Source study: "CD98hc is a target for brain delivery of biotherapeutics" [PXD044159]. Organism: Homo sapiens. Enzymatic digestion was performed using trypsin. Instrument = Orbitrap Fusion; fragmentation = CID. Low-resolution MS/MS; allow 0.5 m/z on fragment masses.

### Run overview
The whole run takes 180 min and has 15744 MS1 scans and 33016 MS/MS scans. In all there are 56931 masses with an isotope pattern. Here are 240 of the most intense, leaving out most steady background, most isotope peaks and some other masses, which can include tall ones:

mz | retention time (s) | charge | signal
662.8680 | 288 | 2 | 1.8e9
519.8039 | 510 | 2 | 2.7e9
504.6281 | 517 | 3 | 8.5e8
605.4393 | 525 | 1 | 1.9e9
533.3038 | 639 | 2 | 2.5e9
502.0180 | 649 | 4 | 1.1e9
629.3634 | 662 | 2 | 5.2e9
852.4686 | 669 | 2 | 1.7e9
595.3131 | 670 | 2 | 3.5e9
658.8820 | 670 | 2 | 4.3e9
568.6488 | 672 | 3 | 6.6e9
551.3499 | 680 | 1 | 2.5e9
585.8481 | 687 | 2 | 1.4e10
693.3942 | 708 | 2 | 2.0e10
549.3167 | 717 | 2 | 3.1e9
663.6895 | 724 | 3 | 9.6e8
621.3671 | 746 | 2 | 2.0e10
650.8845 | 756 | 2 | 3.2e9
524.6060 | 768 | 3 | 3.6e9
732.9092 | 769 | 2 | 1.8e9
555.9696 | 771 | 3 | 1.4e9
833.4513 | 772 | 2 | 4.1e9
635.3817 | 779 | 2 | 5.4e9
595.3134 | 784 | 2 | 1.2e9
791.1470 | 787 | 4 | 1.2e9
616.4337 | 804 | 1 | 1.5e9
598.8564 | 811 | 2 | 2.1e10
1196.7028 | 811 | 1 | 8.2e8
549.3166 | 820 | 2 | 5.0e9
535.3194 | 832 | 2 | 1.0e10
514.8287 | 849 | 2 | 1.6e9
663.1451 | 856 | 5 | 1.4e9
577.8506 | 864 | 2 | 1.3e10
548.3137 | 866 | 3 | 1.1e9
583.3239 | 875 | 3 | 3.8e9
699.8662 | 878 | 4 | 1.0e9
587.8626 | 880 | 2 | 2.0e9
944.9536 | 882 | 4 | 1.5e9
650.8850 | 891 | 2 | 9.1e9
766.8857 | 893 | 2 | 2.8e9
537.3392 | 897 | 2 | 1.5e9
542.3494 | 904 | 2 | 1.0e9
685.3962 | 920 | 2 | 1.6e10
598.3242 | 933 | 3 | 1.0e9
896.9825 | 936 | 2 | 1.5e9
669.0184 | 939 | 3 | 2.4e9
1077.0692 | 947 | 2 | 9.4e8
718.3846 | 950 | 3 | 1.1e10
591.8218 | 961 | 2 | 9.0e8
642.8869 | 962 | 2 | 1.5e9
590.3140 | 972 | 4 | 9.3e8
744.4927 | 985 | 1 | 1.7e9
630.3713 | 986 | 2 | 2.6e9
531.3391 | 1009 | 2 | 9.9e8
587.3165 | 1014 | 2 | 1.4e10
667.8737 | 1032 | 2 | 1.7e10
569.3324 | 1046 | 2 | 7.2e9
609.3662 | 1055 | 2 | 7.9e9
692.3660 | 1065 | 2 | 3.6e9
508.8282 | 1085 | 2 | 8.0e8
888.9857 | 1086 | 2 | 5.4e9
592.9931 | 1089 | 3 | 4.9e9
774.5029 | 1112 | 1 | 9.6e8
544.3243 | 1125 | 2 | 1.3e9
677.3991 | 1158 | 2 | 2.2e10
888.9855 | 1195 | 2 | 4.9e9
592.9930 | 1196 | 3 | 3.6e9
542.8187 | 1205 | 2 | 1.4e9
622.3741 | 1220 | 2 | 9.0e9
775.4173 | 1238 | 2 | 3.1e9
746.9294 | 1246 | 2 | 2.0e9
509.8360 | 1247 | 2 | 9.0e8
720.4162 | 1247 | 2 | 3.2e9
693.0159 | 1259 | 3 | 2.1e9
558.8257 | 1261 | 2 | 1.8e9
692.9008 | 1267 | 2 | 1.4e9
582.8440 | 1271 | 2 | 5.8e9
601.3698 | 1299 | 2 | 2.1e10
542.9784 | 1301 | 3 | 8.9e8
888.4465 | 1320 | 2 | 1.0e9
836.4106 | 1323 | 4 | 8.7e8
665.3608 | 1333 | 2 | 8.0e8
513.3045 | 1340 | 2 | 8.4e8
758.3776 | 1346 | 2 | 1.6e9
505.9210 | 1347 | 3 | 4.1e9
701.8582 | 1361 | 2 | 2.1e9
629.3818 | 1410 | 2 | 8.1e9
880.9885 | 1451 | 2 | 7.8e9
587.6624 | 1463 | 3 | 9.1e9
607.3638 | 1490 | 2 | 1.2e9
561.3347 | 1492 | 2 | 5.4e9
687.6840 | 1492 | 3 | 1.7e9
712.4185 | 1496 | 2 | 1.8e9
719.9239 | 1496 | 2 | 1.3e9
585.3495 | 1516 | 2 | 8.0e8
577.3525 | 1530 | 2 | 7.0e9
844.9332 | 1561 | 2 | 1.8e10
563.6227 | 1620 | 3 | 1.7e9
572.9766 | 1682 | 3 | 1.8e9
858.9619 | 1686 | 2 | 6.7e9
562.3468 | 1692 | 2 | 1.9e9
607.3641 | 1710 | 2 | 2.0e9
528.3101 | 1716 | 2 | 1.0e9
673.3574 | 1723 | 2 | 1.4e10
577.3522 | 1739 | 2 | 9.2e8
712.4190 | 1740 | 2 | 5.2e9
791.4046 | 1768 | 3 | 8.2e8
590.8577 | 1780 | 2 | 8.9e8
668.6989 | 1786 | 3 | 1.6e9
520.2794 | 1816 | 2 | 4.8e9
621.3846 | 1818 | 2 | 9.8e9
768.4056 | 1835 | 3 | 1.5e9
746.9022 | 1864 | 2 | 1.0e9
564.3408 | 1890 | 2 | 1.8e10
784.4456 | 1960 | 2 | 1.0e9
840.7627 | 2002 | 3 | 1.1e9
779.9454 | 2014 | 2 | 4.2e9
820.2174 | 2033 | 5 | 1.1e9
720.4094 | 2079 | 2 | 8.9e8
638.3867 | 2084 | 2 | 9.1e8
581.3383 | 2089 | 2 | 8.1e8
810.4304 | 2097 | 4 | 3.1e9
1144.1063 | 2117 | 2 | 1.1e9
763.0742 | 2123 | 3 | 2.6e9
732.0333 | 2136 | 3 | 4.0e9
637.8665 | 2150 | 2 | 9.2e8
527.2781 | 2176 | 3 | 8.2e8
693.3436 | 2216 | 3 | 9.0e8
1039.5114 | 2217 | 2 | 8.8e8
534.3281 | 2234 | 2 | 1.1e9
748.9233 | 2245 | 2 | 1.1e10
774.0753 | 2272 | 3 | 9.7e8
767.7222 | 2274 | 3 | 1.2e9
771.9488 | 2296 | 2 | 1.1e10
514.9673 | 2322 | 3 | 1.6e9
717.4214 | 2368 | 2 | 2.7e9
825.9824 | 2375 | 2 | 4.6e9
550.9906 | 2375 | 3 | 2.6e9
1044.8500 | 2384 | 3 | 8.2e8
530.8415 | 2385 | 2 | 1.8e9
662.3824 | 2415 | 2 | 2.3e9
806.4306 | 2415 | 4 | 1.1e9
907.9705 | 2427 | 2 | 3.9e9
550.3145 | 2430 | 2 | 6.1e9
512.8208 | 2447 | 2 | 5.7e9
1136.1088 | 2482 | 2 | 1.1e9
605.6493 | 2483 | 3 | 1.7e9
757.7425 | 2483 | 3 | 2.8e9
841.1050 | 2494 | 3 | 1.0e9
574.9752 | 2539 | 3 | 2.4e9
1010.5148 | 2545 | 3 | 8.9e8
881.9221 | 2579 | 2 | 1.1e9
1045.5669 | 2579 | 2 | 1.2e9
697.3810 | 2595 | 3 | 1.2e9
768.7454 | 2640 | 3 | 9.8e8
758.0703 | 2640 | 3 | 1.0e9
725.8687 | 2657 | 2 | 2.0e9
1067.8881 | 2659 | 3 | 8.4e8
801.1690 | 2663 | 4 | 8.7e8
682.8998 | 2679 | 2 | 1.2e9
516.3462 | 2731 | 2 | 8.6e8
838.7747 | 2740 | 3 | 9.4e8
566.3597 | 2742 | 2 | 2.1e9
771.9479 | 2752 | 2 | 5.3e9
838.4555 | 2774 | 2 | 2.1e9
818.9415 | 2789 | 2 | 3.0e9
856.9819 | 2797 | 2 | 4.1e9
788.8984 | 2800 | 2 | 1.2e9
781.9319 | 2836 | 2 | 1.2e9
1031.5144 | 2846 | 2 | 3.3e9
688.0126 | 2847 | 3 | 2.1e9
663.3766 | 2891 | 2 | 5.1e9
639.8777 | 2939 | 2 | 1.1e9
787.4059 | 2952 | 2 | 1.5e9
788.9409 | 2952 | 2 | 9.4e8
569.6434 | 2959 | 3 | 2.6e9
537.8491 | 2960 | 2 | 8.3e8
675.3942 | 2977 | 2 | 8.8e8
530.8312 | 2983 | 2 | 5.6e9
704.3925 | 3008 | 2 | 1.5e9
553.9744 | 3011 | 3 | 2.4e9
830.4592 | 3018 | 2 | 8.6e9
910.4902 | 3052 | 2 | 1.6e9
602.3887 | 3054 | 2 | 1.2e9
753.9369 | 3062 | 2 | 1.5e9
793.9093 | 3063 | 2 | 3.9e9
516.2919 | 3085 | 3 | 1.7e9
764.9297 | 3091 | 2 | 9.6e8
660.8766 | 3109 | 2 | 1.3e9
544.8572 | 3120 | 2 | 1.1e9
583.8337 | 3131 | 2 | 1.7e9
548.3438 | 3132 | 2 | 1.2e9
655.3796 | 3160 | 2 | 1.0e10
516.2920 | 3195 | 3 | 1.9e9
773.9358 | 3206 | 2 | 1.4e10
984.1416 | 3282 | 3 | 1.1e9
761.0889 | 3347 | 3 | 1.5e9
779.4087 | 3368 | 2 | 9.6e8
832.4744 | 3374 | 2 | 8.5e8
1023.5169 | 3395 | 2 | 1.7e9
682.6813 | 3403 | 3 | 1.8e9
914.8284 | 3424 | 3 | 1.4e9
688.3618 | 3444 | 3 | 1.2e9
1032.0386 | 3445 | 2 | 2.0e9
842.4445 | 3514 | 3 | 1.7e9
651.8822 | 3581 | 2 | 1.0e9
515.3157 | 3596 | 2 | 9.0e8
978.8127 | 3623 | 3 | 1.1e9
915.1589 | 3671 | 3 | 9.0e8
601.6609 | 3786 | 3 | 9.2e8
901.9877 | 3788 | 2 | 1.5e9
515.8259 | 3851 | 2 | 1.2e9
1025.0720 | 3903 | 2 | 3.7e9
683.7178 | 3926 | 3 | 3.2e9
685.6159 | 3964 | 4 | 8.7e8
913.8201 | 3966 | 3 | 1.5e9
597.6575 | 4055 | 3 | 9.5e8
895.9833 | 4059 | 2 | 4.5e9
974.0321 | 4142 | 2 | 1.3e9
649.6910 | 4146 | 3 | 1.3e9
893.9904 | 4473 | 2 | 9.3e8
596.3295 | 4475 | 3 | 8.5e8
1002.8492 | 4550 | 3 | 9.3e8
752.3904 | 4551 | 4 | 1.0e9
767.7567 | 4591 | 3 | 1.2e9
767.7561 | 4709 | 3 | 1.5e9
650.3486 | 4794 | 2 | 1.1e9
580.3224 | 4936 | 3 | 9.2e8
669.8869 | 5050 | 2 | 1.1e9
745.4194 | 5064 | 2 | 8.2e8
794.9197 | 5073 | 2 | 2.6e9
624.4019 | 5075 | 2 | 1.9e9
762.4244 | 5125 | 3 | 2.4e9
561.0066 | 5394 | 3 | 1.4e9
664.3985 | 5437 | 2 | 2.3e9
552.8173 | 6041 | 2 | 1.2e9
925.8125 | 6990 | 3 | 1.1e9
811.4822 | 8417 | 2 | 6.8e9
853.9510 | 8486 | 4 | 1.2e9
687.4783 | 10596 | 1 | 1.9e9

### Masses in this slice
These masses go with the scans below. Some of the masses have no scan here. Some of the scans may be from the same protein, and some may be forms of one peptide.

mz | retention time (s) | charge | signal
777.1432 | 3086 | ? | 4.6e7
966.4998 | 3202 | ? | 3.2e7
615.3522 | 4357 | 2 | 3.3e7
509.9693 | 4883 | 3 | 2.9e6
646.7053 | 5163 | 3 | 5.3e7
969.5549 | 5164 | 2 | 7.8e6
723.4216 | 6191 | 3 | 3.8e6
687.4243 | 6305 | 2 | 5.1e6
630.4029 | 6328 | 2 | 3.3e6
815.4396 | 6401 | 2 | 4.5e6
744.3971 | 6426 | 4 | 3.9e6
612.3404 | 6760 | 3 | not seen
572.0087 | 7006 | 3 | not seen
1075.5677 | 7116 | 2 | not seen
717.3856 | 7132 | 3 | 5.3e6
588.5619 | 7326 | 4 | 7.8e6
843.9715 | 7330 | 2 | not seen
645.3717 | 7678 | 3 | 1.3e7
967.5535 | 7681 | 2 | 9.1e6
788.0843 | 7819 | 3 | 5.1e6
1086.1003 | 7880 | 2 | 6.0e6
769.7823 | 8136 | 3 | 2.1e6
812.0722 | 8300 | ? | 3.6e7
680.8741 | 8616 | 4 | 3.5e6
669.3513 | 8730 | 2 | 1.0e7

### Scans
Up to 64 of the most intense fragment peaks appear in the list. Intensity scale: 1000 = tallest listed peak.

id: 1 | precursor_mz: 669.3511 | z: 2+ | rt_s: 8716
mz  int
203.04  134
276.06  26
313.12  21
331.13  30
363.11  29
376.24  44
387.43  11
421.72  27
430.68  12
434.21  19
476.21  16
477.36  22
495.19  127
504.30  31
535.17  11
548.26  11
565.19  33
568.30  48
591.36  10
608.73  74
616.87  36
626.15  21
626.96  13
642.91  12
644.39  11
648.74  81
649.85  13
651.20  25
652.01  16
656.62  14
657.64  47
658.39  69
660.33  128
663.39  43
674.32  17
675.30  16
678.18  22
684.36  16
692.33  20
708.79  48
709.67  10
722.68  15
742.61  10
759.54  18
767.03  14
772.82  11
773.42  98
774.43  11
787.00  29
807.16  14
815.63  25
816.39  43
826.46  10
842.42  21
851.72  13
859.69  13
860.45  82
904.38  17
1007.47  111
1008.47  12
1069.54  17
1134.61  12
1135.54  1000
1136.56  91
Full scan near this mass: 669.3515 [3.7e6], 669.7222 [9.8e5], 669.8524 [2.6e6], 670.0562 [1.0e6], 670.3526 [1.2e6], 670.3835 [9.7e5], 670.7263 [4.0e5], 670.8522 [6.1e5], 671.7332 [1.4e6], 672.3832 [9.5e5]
Fragment assignments:
  203.04 y2
  331.13 y3
  565.19 y5
  678.18 y6
  773.42 b5
  860.45 b6
  1007.47 b7
  1135.54 b8
  313.12 y3-18
  842.42 b6-18
  774.43 b5 M+1
  1008.47 b7 M+1
  1136.56 b8 M+1
Top hit: [TMT6plex]-GFPEISFQPS, almost certain
Protein: Nidogen-1 (NID1, P14543)

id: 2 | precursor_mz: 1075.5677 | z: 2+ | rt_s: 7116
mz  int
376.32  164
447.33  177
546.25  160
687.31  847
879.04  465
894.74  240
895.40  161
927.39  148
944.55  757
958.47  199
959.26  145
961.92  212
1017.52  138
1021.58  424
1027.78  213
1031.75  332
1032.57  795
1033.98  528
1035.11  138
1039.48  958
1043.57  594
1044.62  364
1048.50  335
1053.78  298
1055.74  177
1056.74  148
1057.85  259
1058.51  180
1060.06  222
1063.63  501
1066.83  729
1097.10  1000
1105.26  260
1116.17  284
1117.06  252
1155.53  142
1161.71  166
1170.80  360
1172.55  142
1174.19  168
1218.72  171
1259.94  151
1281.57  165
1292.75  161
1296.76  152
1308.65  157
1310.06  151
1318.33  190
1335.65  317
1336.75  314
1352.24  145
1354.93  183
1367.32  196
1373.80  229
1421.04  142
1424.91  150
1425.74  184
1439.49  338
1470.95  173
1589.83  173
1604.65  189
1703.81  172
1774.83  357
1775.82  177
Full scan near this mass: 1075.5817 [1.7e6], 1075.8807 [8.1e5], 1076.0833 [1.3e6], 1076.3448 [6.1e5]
Fragment assignments:
  376.32 y1
  447.33 y2
  546.25 y3
  944.55 y6
  1172.55 y8
  1373.80 y10
  687.31 y10(2+)
  1589.83 y12
  961.92 y14(2+)
  1604.65 b13
  1703.81 b14
  1774.83 b15
  1066.83 parent-18(2+)
Top hit: NIFWTDSNLDRIEVAK[TMT6plex], highly likely
Protein: Nidogen-1 (NID1, P14543)

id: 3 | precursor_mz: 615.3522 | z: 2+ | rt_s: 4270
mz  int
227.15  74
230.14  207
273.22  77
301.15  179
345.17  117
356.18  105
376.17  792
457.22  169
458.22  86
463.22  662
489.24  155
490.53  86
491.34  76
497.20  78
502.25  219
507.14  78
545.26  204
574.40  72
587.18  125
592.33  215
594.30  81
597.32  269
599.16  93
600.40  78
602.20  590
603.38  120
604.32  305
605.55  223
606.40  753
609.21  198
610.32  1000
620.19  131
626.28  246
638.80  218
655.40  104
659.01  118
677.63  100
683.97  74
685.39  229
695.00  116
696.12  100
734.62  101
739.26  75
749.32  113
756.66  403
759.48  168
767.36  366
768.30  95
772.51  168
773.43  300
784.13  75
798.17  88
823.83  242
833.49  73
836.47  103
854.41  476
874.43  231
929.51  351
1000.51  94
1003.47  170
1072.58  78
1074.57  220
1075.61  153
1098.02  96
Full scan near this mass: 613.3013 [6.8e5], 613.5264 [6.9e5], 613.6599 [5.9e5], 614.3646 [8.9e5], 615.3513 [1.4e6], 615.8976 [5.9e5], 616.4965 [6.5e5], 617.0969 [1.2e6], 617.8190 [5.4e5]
Fragment assignments:
  376.17 y1
  463.22 y2
  626.28 y3
  773.43 y4
  929.51 y6
  301.15 b1
  457.22 b3
  604.32 b4
  767.36 b5
  854.41 b6
  749.32 b5-18
  836.47 b6-18
  273.22 a1
  606.40 parent-18(2+)
  768.30 b5 M+1
Top hit: [TMT6plex]-AVGM[Oxidation]YSK[TMT6plex], almost certain
Protein: Dynein axonemal heavy chain 11 (DNAH11, Q96DT5)

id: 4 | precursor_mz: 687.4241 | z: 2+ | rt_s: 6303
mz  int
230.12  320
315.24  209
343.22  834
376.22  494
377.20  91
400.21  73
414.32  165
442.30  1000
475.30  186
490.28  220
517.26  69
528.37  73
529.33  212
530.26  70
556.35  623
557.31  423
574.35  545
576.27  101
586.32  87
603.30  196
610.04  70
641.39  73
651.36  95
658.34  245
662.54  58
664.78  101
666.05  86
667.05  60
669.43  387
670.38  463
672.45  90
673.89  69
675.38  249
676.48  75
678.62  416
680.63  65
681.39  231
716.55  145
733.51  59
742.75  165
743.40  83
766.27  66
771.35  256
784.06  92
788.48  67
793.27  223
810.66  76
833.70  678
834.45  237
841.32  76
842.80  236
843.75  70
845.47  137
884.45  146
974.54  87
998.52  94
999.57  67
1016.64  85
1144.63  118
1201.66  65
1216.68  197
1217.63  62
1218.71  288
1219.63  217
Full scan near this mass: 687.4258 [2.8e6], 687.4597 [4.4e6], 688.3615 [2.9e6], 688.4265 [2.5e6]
Fragment assignments:
  376.22 y1
  490.28 y2
  603.30 y3
  716.55 y4
  845.47 y5
  974.54 y6
  400.21 b2
  529.33 b3
  658.34 b4
  771.35 b5
  884.45 b6
  998.52 b7
  586.32 y3-17
  743.40 a5
  678.62 parent-18(2+)
  377.20 y1 M+1
  530.26 b3 M+1
  999.57 b7 M+1
Top hit: [TMT6plex]-GLEELINK[TMT6plex], almost certain
Protein: Schlafen family member 11 (SLFN11, Q7Z7L1)

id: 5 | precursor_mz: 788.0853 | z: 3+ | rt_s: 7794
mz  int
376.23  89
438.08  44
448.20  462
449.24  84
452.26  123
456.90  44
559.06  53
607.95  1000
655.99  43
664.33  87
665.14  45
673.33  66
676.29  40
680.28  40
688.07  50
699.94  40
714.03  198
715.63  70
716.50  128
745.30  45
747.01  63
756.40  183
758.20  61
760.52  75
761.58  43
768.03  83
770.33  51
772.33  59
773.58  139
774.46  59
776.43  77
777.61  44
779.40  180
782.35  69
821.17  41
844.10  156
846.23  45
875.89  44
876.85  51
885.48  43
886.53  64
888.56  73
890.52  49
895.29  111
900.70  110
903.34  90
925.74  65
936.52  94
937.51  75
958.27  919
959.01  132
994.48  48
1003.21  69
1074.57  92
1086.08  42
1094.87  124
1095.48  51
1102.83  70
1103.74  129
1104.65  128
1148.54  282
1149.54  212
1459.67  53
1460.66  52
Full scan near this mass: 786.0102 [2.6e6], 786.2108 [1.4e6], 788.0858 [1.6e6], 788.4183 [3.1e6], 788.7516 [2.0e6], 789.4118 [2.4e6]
Fragment assignments: none
Top hit: no peptide assigned

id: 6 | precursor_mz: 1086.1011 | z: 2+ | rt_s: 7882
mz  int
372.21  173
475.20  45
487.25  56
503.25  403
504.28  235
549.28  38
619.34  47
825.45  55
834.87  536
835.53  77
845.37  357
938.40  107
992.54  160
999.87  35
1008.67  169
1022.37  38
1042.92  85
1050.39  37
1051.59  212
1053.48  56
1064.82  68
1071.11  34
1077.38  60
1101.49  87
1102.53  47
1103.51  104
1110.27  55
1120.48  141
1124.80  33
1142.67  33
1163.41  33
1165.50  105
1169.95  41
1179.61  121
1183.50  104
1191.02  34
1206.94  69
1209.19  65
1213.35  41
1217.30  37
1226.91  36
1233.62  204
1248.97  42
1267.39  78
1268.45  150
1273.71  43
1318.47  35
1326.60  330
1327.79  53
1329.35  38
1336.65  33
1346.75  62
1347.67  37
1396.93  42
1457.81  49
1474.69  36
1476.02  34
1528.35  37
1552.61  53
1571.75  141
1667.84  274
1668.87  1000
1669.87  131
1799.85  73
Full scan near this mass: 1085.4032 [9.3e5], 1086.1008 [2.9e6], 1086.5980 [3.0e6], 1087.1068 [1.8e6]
Fragment assignments:
  504.28 y2
  619.34 y3
  845.37 y5
  992.54 y6
  1120.48 y7
  1233.62 y8
  1346.75 y9
  1474.69 y10
  1571.75 y11
  1668.87 y12
  834.87 y12(2+)
  1799.85 y13
  372.21 b2
  503.25 b3
  825.45 b6
  938.40 b7
  1051.59 b8
  1179.61 b9
  1326.60 b10
  1667.84 b13
  487.25 y2-17
  1103.51 y7-17
  1457.81 y10-17
  475.20 a3
  1327.79 b10 M+1
  1347.67 y9 M+1
  1669.87 y12 M+1
Top hit: [TMT6plex]-AAMPPQIIQFPEDQK[TMT6plex], almost certain
Protein: Myosin light chain kinase, smooth muscle (MYLK, Q15746)

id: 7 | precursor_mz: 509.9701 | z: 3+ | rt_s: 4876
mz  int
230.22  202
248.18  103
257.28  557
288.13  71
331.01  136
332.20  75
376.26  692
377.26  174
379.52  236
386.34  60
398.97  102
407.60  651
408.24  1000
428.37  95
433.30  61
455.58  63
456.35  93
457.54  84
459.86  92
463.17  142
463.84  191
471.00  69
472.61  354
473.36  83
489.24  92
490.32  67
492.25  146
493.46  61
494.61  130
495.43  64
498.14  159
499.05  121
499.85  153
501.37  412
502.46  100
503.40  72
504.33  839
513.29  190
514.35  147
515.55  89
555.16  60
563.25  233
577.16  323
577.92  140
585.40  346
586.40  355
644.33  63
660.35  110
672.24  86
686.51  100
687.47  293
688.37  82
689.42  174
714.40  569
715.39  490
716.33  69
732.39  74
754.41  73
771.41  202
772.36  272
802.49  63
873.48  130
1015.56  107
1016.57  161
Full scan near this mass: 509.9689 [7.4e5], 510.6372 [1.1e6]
Fragment assignments:
  376.26 y1
  513.29 y2
  257.28 y2(2+)
  660.35 y3
  379.52 y4(2+)
  408.24 y5(2+)
  472.61 y6(2+)
  456.35 b2
  585.40 b3
  714.40 b4
  771.41 b5
  386.34 b5(2+)
  1015.56 b7
  577.16 b8(2+)
  428.37 a2
  504.33 parent-18(3+)
  377.26 y1 M+1
Top hit: [TMT6plex]-ILEEGPFHK[TMT6plex], almost certain
Protein: Schlafen family member 11 (SLFN11, Q7Z7L1)

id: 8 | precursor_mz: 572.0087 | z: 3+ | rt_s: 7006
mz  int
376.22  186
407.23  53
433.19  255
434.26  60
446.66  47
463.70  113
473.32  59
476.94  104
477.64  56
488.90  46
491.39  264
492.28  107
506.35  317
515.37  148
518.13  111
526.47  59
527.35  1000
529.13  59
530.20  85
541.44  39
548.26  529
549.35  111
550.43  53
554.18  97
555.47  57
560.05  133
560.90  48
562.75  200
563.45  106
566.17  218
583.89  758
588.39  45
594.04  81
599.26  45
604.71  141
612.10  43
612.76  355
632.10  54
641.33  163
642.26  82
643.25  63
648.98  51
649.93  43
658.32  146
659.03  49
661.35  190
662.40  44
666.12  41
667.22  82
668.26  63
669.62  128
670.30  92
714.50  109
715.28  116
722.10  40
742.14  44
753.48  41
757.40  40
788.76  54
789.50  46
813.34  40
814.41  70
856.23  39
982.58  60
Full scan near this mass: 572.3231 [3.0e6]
Fragment assignments:
  376.22 y1
  433.19 y2
  548.26 y3
  661.35 y4
  757.40 b5
  814.41 b6
  982.58 b8
  527.35 b9(2+)
  583.89 b10(2+)
  641.33 b11(2+)
  670.30 b12(2+)
  530.20 y3-18
  715.28 y5-17
  566.17 parent-18(3+)
  434.26 y2 M+1
  549.35 y3 M+1
  662.40 y4 M+1
Top hit: [TMT6plex]-SLVLDGPAALDGK[TMT6plex], almost certain
Protein: Membrane-associated guanylate kinase, WW and PDZ domain-containing protein 1 (MAGI1, Q96QZ7)

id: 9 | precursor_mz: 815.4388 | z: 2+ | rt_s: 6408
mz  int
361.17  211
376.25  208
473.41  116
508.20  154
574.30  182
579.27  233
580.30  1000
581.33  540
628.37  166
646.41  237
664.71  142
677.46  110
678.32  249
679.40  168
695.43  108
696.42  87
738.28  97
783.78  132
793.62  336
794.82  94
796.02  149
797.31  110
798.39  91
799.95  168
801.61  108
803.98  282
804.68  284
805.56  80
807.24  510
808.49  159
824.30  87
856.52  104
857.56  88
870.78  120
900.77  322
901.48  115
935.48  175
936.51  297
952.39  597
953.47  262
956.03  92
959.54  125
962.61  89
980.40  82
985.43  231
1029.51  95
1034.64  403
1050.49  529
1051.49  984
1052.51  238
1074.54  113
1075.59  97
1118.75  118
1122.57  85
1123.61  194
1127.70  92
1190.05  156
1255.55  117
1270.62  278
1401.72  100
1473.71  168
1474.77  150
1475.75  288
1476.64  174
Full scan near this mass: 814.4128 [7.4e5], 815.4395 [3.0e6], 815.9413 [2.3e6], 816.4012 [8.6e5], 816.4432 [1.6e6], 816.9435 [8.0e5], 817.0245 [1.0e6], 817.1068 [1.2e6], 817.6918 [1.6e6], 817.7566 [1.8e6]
Fragment assignments:
  376.25 y1
  580.30 y3
  695.43 y4
  952.39 y6
  1051.49 y7
  1122.57 y8
  361.17 b1
  508.20 b2
  579.27 b3
  678.32 b4
  935.48 b6
  1050.49 b7
  953.47 y6 M+1
  1052.51 y7 M+1
Top hit: [TMT6plex]-MFAVEQDGFK[TMT6plex], almost certain
Protein: Nidogen-1 (NID1, P14543)

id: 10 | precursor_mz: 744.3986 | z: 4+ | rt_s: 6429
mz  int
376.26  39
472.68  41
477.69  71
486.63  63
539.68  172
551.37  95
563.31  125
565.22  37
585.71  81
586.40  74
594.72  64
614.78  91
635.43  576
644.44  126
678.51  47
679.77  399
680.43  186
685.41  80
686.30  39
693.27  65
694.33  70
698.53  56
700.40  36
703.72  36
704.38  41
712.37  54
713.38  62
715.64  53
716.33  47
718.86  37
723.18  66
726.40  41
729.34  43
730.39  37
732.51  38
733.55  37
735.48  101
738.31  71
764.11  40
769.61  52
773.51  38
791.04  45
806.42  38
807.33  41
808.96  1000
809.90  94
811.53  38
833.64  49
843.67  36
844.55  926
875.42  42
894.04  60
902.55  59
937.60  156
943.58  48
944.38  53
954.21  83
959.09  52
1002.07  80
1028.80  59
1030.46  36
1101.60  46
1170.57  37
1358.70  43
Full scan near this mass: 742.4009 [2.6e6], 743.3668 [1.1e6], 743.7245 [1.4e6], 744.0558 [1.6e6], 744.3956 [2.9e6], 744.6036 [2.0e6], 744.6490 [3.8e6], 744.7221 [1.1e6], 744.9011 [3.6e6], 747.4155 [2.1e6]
Fragment assignments:
  376.26 y1
  716.33 y4
  614.78 y9(2+)
  808.96 y12(2+)
  539.68 y12(3+)
  844.55 y13(2+)
  563.31 y13(3+)
  937.60 y15(2+)
  1002.07 y16(2+)
  586.40 b4
  685.41 b5
  1101.60 b8
  551.37 b8(2+)
  644.44 b10(2+)
  1358.70 b11
  679.77 b11(2+)
  902.55 b15(2+)
  686.30 b5 M+1
Top hit: [TMT6plex]-SAVVVTWESVAPYQGPSRDPDQK[TMT6plex], almost certain
Protein: Nidogen-1 (NID1, P14543)

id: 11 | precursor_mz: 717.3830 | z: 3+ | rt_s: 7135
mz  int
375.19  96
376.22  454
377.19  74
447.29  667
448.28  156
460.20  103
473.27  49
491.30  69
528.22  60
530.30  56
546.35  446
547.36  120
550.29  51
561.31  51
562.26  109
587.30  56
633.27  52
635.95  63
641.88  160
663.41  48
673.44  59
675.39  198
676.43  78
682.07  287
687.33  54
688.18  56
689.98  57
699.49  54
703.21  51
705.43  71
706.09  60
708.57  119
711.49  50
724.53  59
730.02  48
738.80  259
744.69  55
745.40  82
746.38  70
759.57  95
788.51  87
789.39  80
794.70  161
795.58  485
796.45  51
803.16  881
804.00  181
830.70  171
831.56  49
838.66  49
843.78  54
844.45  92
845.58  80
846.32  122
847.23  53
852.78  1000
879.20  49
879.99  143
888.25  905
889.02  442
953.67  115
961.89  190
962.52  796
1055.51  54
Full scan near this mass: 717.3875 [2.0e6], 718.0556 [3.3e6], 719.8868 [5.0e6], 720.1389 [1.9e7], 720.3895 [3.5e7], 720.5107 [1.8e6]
Same neutral mass as scan 2, in a different charge state and at about the same time. The peaks in common include scan 2's y1, y2, y3, y10(2+) and y14(2+).
Fragment assignments:
  376.22 y1
  447.29 y2
  546.35 y3
  675.39 y4
  788.51 y5
  687.33 y10(2+)
  745.40 y11(2+)
  795.58 y12(2+)
  961.89 y14(2+)
  641.88 y14(3+)
  375.19 b3
  561.31 b4
  682.07 b11(2+)
  738.80 b12(2+)
  803.16 b13(2+)
  852.78 b14(2+)
  846.32 b7-18
  888.25 b15(2+) or y13(2+)
  377.19 y1 M+1
  448.28 y2 M+1
  547.36 y3 M+1
  676.43 y4 M+1
  847.23 b7-18 M+1
Top hit: NIFWTDSNLDRIEVAK[TMT6plex], almost certain
Protein: Nidogen-1 (NID1, P14543)

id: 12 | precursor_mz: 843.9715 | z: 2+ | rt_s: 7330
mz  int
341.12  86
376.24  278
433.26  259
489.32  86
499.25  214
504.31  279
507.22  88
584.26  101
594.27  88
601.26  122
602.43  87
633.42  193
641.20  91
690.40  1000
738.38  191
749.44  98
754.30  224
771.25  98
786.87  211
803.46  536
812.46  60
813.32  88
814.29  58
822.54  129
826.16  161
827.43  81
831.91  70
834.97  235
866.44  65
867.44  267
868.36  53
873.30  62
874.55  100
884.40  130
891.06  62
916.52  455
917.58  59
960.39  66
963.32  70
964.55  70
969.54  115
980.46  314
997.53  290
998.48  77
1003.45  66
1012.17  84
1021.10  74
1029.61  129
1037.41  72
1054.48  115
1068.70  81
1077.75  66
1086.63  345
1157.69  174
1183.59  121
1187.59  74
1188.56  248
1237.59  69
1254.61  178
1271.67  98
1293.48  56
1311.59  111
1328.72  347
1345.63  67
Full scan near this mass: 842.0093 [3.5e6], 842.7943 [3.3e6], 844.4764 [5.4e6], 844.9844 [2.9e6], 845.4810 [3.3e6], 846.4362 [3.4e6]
Fragment assignments:
  376.24 y1
  433.26 y2
  504.31 y3
  633.42 y4
  690.40 y5
  803.46 y6
  916.52 y7
  1029.61 y8
  1086.63 y9
  1157.69 y10
  1271.67 y11
  1328.72 y12
  738.38 y13(2+)
  786.87 y14(2+)
  601.26 b6
  771.25 b8
  884.40 b9
  997.53 b10
  1054.48 b11
  1183.59 b12
  1254.61 b13
  1311.59 b14
  341.12 b3-18
  584.26 b6-17
  641.20 b7-17
  754.30 b8-17
  866.44 b9-18
  867.44 b9-17
  980.46 b10-17
  1037.41 b11-17
  1237.59 b13-17
  1293.48 b14-18
  969.54 a10
  834.97 parent-18(2+)
  868.36 b9-17 M+1
  917.58 y7 M+1
  998.48 b10 M+1
Top hit: NPFGNAGLLLGEAGK[TMT6plex], almost certain
Protein: Very long-chain specific acyl-CoA dehydrogenase, mitochondrial (ACADVL, P49748)

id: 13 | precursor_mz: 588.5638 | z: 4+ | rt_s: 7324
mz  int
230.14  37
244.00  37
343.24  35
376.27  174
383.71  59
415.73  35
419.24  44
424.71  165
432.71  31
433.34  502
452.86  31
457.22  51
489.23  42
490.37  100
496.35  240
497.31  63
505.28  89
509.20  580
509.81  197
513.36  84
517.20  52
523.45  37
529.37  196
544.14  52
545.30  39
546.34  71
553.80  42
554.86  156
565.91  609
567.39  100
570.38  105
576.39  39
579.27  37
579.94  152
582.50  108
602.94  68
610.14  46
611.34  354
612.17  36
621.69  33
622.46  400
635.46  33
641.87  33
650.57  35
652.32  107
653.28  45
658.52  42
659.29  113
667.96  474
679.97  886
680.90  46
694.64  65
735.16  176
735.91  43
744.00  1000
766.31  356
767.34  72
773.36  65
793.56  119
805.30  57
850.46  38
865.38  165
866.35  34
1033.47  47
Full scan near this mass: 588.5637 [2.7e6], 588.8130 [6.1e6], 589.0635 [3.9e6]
Fragment assignments:
  376.27 y1
  805.30 y4
  509.20 y6(2+)
  565.91 y7(2+)
  622.46 y8(2+)
  679.97 y9(2+)
  744.00 y10(2+)
  496.35 y10(3+)
  793.56 y11(2+)
  529.37 y11(3+)
  850.46 y12(2+)
  567.39 y12(3+)
  505.28 b3
  652.32 b4
  766.31 b5
  865.38 b6
  433.34 b6(2+)
  554.86 b8(2+)
  611.34 b9(2+)
  667.96 b10(2+)
  653.28 b4 M+1
  767.34 b5 M+1
  866.35 b6 M+1
Top hit: [TMT6plex]-STSFNVQDLLPDHEYK[TMT6plex], almost certain
Protein: Myosin light chain kinase, smooth muscle (MYLK, Q15746)

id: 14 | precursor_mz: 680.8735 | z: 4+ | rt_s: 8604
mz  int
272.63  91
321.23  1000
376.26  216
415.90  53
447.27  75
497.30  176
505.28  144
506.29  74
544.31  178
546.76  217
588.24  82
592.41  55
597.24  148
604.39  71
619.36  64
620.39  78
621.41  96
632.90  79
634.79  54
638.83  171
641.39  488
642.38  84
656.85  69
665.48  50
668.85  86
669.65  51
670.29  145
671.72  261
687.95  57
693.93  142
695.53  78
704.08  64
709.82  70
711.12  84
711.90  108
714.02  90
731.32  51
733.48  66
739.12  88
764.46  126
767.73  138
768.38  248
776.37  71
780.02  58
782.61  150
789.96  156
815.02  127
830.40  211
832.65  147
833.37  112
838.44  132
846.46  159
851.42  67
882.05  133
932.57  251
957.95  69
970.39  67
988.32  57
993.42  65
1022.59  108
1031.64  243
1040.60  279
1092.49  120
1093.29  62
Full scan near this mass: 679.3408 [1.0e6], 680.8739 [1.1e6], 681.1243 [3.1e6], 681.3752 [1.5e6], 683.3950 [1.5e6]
Fragment assignments:
  376.26 y1
  447.27 y2
  544.31 y3
  272.63 y3(2+)
  641.39 y4
  321.23 y4(2+)
  656.85 y11(2+)
  714.02 y12(2+)
  764.46 y13(2+)
  815.02 y14(2+)
  731.32 b5
  830.40 b6
  993.42 b7
  1092.49 b8
  733.48 b12(2+)
  789.96 b13(2+)
  846.46 b14(2+)
  882.05 b15(2+)
  932.57 b16(2+)
  1040.60 b18(2+)
  642.38 y4 M+1
Top hit: [TMT6plex]-SDIDAVYVTTNGIIATSEPPAK[TMT6plex], almost certain
Protein: Nidogen-1 (NID1, P14543)

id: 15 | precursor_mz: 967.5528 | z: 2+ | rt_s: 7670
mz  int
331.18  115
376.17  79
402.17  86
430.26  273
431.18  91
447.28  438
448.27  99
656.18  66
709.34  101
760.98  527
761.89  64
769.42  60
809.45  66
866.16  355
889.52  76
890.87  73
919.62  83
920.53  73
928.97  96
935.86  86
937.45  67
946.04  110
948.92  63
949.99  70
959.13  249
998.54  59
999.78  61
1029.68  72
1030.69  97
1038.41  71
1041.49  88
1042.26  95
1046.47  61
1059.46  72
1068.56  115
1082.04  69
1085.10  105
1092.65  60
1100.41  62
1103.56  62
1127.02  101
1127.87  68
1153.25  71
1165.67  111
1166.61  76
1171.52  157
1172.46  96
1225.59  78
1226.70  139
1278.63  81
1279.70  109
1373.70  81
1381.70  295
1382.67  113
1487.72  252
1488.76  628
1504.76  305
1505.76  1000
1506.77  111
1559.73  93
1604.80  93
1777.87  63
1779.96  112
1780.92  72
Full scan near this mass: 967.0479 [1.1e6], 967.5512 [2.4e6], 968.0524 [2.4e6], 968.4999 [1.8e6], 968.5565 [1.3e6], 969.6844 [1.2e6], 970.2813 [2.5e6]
Fragment assignments:
  376.17 y1
  447.28 y2
  709.34 y4
  1165.67 y8
  1278.63 y9
  1504.76 y11
  331.18 b1
  430.26 b2
  769.42 b5
  998.54 b7
  1225.59 b9
  1487.72 b11
  1046.47 y7-18
  402.17 a2
  431.18 b2 M+1
  448.27 y2 M+1
  1166.61 y8 M+1
Top hit: [TMT6plex]-TVPELTQQVFDAK[TMT6plex], almost certain
Protein: Tubulin beta chain (TUBB, P07437)

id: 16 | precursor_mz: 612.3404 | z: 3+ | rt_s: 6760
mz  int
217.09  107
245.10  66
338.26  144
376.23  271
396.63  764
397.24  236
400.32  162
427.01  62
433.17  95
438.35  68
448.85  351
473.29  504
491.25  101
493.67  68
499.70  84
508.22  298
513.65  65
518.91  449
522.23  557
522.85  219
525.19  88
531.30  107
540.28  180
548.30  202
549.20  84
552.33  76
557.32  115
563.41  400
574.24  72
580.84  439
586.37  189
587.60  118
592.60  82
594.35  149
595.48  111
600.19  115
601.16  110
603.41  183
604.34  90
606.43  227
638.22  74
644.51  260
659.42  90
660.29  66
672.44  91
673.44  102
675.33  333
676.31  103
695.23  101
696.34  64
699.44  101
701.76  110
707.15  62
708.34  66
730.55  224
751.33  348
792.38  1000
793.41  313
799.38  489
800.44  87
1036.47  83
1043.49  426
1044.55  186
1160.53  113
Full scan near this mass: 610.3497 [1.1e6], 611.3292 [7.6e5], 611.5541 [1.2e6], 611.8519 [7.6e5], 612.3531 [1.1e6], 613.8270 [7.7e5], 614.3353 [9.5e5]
Fragment assignments:
  376.23 y1
  491.25 y2
  548.30 y3
  695.23 y4
  792.38 y5
  396.63 y5(2+)
  1036.47 y7
  518.91 y7(2+)
  557.32 b3
  799.38 b5
  400.32 b5(2+)
  448.85 b6(2+)
  1043.49 b7
  522.23 b7(2+)
  644.51 b9(2+)
  730.55 b11(2+)
  606.43 parent-18(3+)
  549.20 y3 M+1
  793.41 y5 M+1
  800.44 b5 M+1
  1044.55 b7 M+1
Top hit: [TMT6plex]-EVVNQPFPFGDK[TMT6plex], almost certain
Protein: Inositol 1,4,5-trisphosphate-gated calcium channel ITPR2 (ITPR2, Q14571)

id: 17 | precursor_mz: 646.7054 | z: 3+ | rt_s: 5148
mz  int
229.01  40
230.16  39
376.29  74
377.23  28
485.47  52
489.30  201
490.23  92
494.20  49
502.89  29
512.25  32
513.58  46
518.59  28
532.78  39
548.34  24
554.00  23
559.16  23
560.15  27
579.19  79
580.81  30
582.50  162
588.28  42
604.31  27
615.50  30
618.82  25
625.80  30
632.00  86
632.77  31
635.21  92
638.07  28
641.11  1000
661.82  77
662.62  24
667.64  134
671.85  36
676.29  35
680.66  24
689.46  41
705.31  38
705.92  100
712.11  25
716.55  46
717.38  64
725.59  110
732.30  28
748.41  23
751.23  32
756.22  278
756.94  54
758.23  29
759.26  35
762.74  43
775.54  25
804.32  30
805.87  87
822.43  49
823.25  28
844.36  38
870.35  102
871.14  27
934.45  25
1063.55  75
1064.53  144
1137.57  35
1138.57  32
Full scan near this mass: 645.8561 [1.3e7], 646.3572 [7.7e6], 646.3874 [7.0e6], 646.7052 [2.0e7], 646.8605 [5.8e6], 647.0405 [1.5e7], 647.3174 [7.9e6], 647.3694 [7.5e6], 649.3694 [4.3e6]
Fragment assignments:
  376.29 y1
  489.30 y2
  588.28 y3
  582.50 y9(2+)
  632.00 y10(2+)
  705.92 y11(2+)
  756.22 y12(2+)
  805.87 y13(2+)
  870.35 y14(2+)
  676.29 b6
  775.54 b7
  725.59 b14(2+)
  512.25 b5-17
  667.64 b13-17(2+)
  641.11 parent-18(3+)
Top hit: QAEVTFVGHPGNLVIK[TMT6plex], almost certain
Protein: Nidogen-1 (NID1, P14543)

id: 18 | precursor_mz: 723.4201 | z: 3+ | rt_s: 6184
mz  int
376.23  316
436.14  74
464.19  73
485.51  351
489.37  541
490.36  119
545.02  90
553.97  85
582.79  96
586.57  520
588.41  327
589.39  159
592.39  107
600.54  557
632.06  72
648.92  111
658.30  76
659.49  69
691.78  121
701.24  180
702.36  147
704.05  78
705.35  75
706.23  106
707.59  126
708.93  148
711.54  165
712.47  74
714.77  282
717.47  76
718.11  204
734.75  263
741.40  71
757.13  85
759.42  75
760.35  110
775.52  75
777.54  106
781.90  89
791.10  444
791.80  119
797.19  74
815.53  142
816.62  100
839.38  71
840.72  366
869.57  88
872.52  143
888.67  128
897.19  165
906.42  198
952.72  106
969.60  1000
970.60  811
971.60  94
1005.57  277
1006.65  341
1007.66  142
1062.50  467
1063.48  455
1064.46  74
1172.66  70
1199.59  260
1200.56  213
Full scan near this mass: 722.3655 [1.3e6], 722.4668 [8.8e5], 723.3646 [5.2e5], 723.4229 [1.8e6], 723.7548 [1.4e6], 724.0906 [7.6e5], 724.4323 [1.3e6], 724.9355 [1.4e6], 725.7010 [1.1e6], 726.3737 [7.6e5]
Compared with scan 17, this peptide measures about 230.14 Da heavier. Shared peaks include that scan's y1, y2, y3, y9(2+) and y10(2+). Shifted by that mass, divided by the ion's charge: scan 17's b6 to 906.42, b7 to 1005.57, b14(2+) to 840.72.
Fragment assignments:
  376.23 y1
  489.37 y2
  588.41 y3
  815.53 y5
  872.52 y6
  969.60 y7
  485.51 y7(2+)
  553.97 y8(2+)
  582.79 y9(2+)
  632.06 y10(2+)
  705.35 y11(2+)
  658.30 b4
  759.42 b5
  906.42 b6
  1005.57 b7
  1062.50 b8
  1199.59 b9
  600.54 b9(2+)
  648.92 b10(2+)
  791.10 b13(2+)
  840.72 b14(2+)
  897.19 b15(2+)
  741.40 b5-18
  781.90 b13-18(2+)
  717.47 parent-18(3+)
  490.36 y2 M+1
  589.39 y3 M+1
  1200.56 b9 M+1
Top hit: [TMT6plex]-Q[Deamidated]AEVTFVGHPGNLVIK[TMT6plex], almost certain
Protein: Nidogen-1 (NID1, P14543)

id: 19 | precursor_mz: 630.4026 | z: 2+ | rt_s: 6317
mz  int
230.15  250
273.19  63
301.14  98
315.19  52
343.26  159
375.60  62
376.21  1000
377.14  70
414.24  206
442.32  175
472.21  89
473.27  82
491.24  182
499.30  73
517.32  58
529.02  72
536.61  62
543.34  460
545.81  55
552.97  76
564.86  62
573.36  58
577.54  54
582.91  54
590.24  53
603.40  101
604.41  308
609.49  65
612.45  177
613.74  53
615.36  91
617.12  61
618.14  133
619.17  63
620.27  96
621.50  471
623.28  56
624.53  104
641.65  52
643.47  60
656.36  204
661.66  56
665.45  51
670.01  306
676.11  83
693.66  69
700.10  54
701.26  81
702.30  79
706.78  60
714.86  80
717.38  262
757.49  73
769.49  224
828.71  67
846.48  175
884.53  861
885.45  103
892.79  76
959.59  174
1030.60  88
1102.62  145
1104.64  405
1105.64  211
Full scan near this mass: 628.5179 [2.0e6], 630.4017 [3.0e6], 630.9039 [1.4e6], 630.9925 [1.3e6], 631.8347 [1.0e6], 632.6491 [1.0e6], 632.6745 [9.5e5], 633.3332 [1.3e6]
Fragment assignments:
  376.21 y1
  491.24 y2
  604.41 y3
  717.38 y4
  846.48 y5
  959.59 y6
  301.14 b1
  414.24 b2
  543.34 b3
  656.36 b4
  769.49 b5
  884.53 b6
  273.19 a1
  621.50 parent-18(2+)
  377.14 y1 M+1
  885.45 b6 M+1
Top hit: [TMT6plex]-ALEILDK[TMT6plex], highly likely or [TMT6plex]-AIELLDK[TMT6plex], less likely
Protein: Guanylate-binding protein 4 (GBP4, Q96PP9) (or a close relative)

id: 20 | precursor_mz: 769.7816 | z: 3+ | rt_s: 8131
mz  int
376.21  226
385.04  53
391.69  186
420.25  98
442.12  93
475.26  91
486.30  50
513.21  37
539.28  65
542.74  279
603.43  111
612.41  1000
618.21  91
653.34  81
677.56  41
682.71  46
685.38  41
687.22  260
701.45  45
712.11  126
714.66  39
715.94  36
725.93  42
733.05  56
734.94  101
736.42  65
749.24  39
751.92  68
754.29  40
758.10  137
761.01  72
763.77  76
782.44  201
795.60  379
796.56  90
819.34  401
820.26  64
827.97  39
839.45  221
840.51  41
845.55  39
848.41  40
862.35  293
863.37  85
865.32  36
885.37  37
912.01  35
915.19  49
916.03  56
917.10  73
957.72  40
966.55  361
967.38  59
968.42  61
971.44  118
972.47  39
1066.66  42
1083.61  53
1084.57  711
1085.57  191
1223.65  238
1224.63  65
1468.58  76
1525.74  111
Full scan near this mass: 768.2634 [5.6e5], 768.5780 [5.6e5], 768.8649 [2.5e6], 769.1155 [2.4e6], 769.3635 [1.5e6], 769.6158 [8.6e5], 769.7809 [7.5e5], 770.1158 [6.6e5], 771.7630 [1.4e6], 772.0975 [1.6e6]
Fragment assignments:
  376.21 y1
  475.26 y2
  685.38 y4
  782.44 y5
  391.69 y5(2+)
  839.45 y6
  420.25 y6(2+)
  968.42 y7
  513.21 y8(2+)
  1223.65 y10
  612.41 y10(2+)
  733.05 y12(2+)
  819.34 y14(2+)
  971.44 b7
  1084.57 b8
  542.74 b8(2+)
  1468.58 b12
  734.94 b12(2+)
  1525.74 b13
  917.10 b16(2+)
  966.55 b17(2+)
  603.43 y10-18(2+)
  653.34 b4-18
  725.93 b12-18(2+)
  754.29 b13-18(2+)
  840.51 y6 M+1
  972.47 b7 M+1
  1085.57 b8 M+1
  1224.63 y10 M+1
Top hit: [TMT6plex]-TLNIN[Deamidated]GQIPTGEGPPLVK[TMT6plex], more likely than not or [TMT6plex]-TLN[Deamidated]INGQIPTGEGPPLVK[TMT6plex], less likely
Protein: Protein 4.1 (EPB41, P11171)

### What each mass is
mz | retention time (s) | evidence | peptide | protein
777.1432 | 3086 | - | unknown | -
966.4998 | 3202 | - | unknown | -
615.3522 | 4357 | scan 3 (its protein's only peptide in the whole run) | [TMT6plex]-AVGM[Oxidation]YSK[TMT6plex] | DNAH11 (rests on one peptide)
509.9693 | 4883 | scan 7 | [TMT6plex]-ILEEGPFHK[TMT6plex] | SLFN11
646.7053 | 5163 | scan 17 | QAEVTFVGHPGNLVIK[TMT6plex] | NID1
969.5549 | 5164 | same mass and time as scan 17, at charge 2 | QAEVTFVGHPGNLVIK[TMT6plex] | NID1
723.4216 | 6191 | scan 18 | [TMT6plex]-Q[Deamidated]AEVTFVGHPGNLVIK[TMT6plex] | NID1
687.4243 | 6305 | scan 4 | [TMT6plex]-GLEELINK[TMT6plex] | SLFN11
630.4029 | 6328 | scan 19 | [TMT6plex]-ALEILDK[TMT6plex] | GBP4 (or a close relative)
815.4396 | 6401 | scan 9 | [TMT6plex]-MFAVEQDGFK[TMT6plex] | NID1
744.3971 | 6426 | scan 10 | [TMT6plex]-SAVVVTWESVAPYQGPSRDPDQK[TMT6plex] | NID1
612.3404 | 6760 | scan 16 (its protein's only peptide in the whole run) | [TMT6plex]-EVVNQPFPFGDK[TMT6plex] | ITPR2 (rests on one peptide)
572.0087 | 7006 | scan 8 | [TMT6plex]-SLVLDGPAALDGK[TMT6plex] | MAGI1
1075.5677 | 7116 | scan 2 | NIFWTDSNLDRIEVAK[TMT6plex] | NID1
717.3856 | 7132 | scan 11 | NIFWTDSNLDRIEVAK[TMT6plex] | NID1
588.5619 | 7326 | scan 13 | [TMT6plex]-STSFNVQDLLPDHEYK[TMT6plex] | MYLK
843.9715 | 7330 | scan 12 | NPFGNAGLLLGEAGK[TMT6plex] | ACADVL
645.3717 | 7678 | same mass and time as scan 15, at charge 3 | [TMT6plex]-TVPELTQQVFDAK[TMT6plex] | TUBB
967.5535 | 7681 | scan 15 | [TMT6plex]-TVPELTQQVFDAK[TMT6plex] | TUBB
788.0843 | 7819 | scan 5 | unknown | -
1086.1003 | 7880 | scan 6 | [TMT6plex]-AAMPPQIIQFPEDQK[TMT6plex] | MYLK
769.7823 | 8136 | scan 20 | [TMT6plex]-TLNIN[Deamidated]GQIPTGEGPPLVK[TMT6plex] (site uncertain) | EPB41
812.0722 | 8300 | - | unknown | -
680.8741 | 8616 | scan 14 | [TMT6plex]-SDIDAVYVTTNGIIATSEPPAK[TMT6plex] | NID1
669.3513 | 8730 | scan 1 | [TMT6plex]-GFPEISFQPS | NID1

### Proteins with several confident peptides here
- Scans 1, 2, 9, 10, 11, 14, 17 and 18: 6 peptides of Nidogen-1 (NID1, P14543). These scans cover residues 69-90, 141-173, 497-506, 519-534 and 1034-1049 of its 1247 residues.
- Scans 4 and 7: 2 peptides of Schlafen family member 11 (SLFN11, Q7Z7L1). These scans cover residues 160-168 and 422-429 of its 901 residues.
- Scans 6 and 13: 2 peptides of Myosin light chain kinase, smooth muscle (MYLK, Q15746). These scans cover residues 1234-1248 and 1386-1401 of its 1914 residues.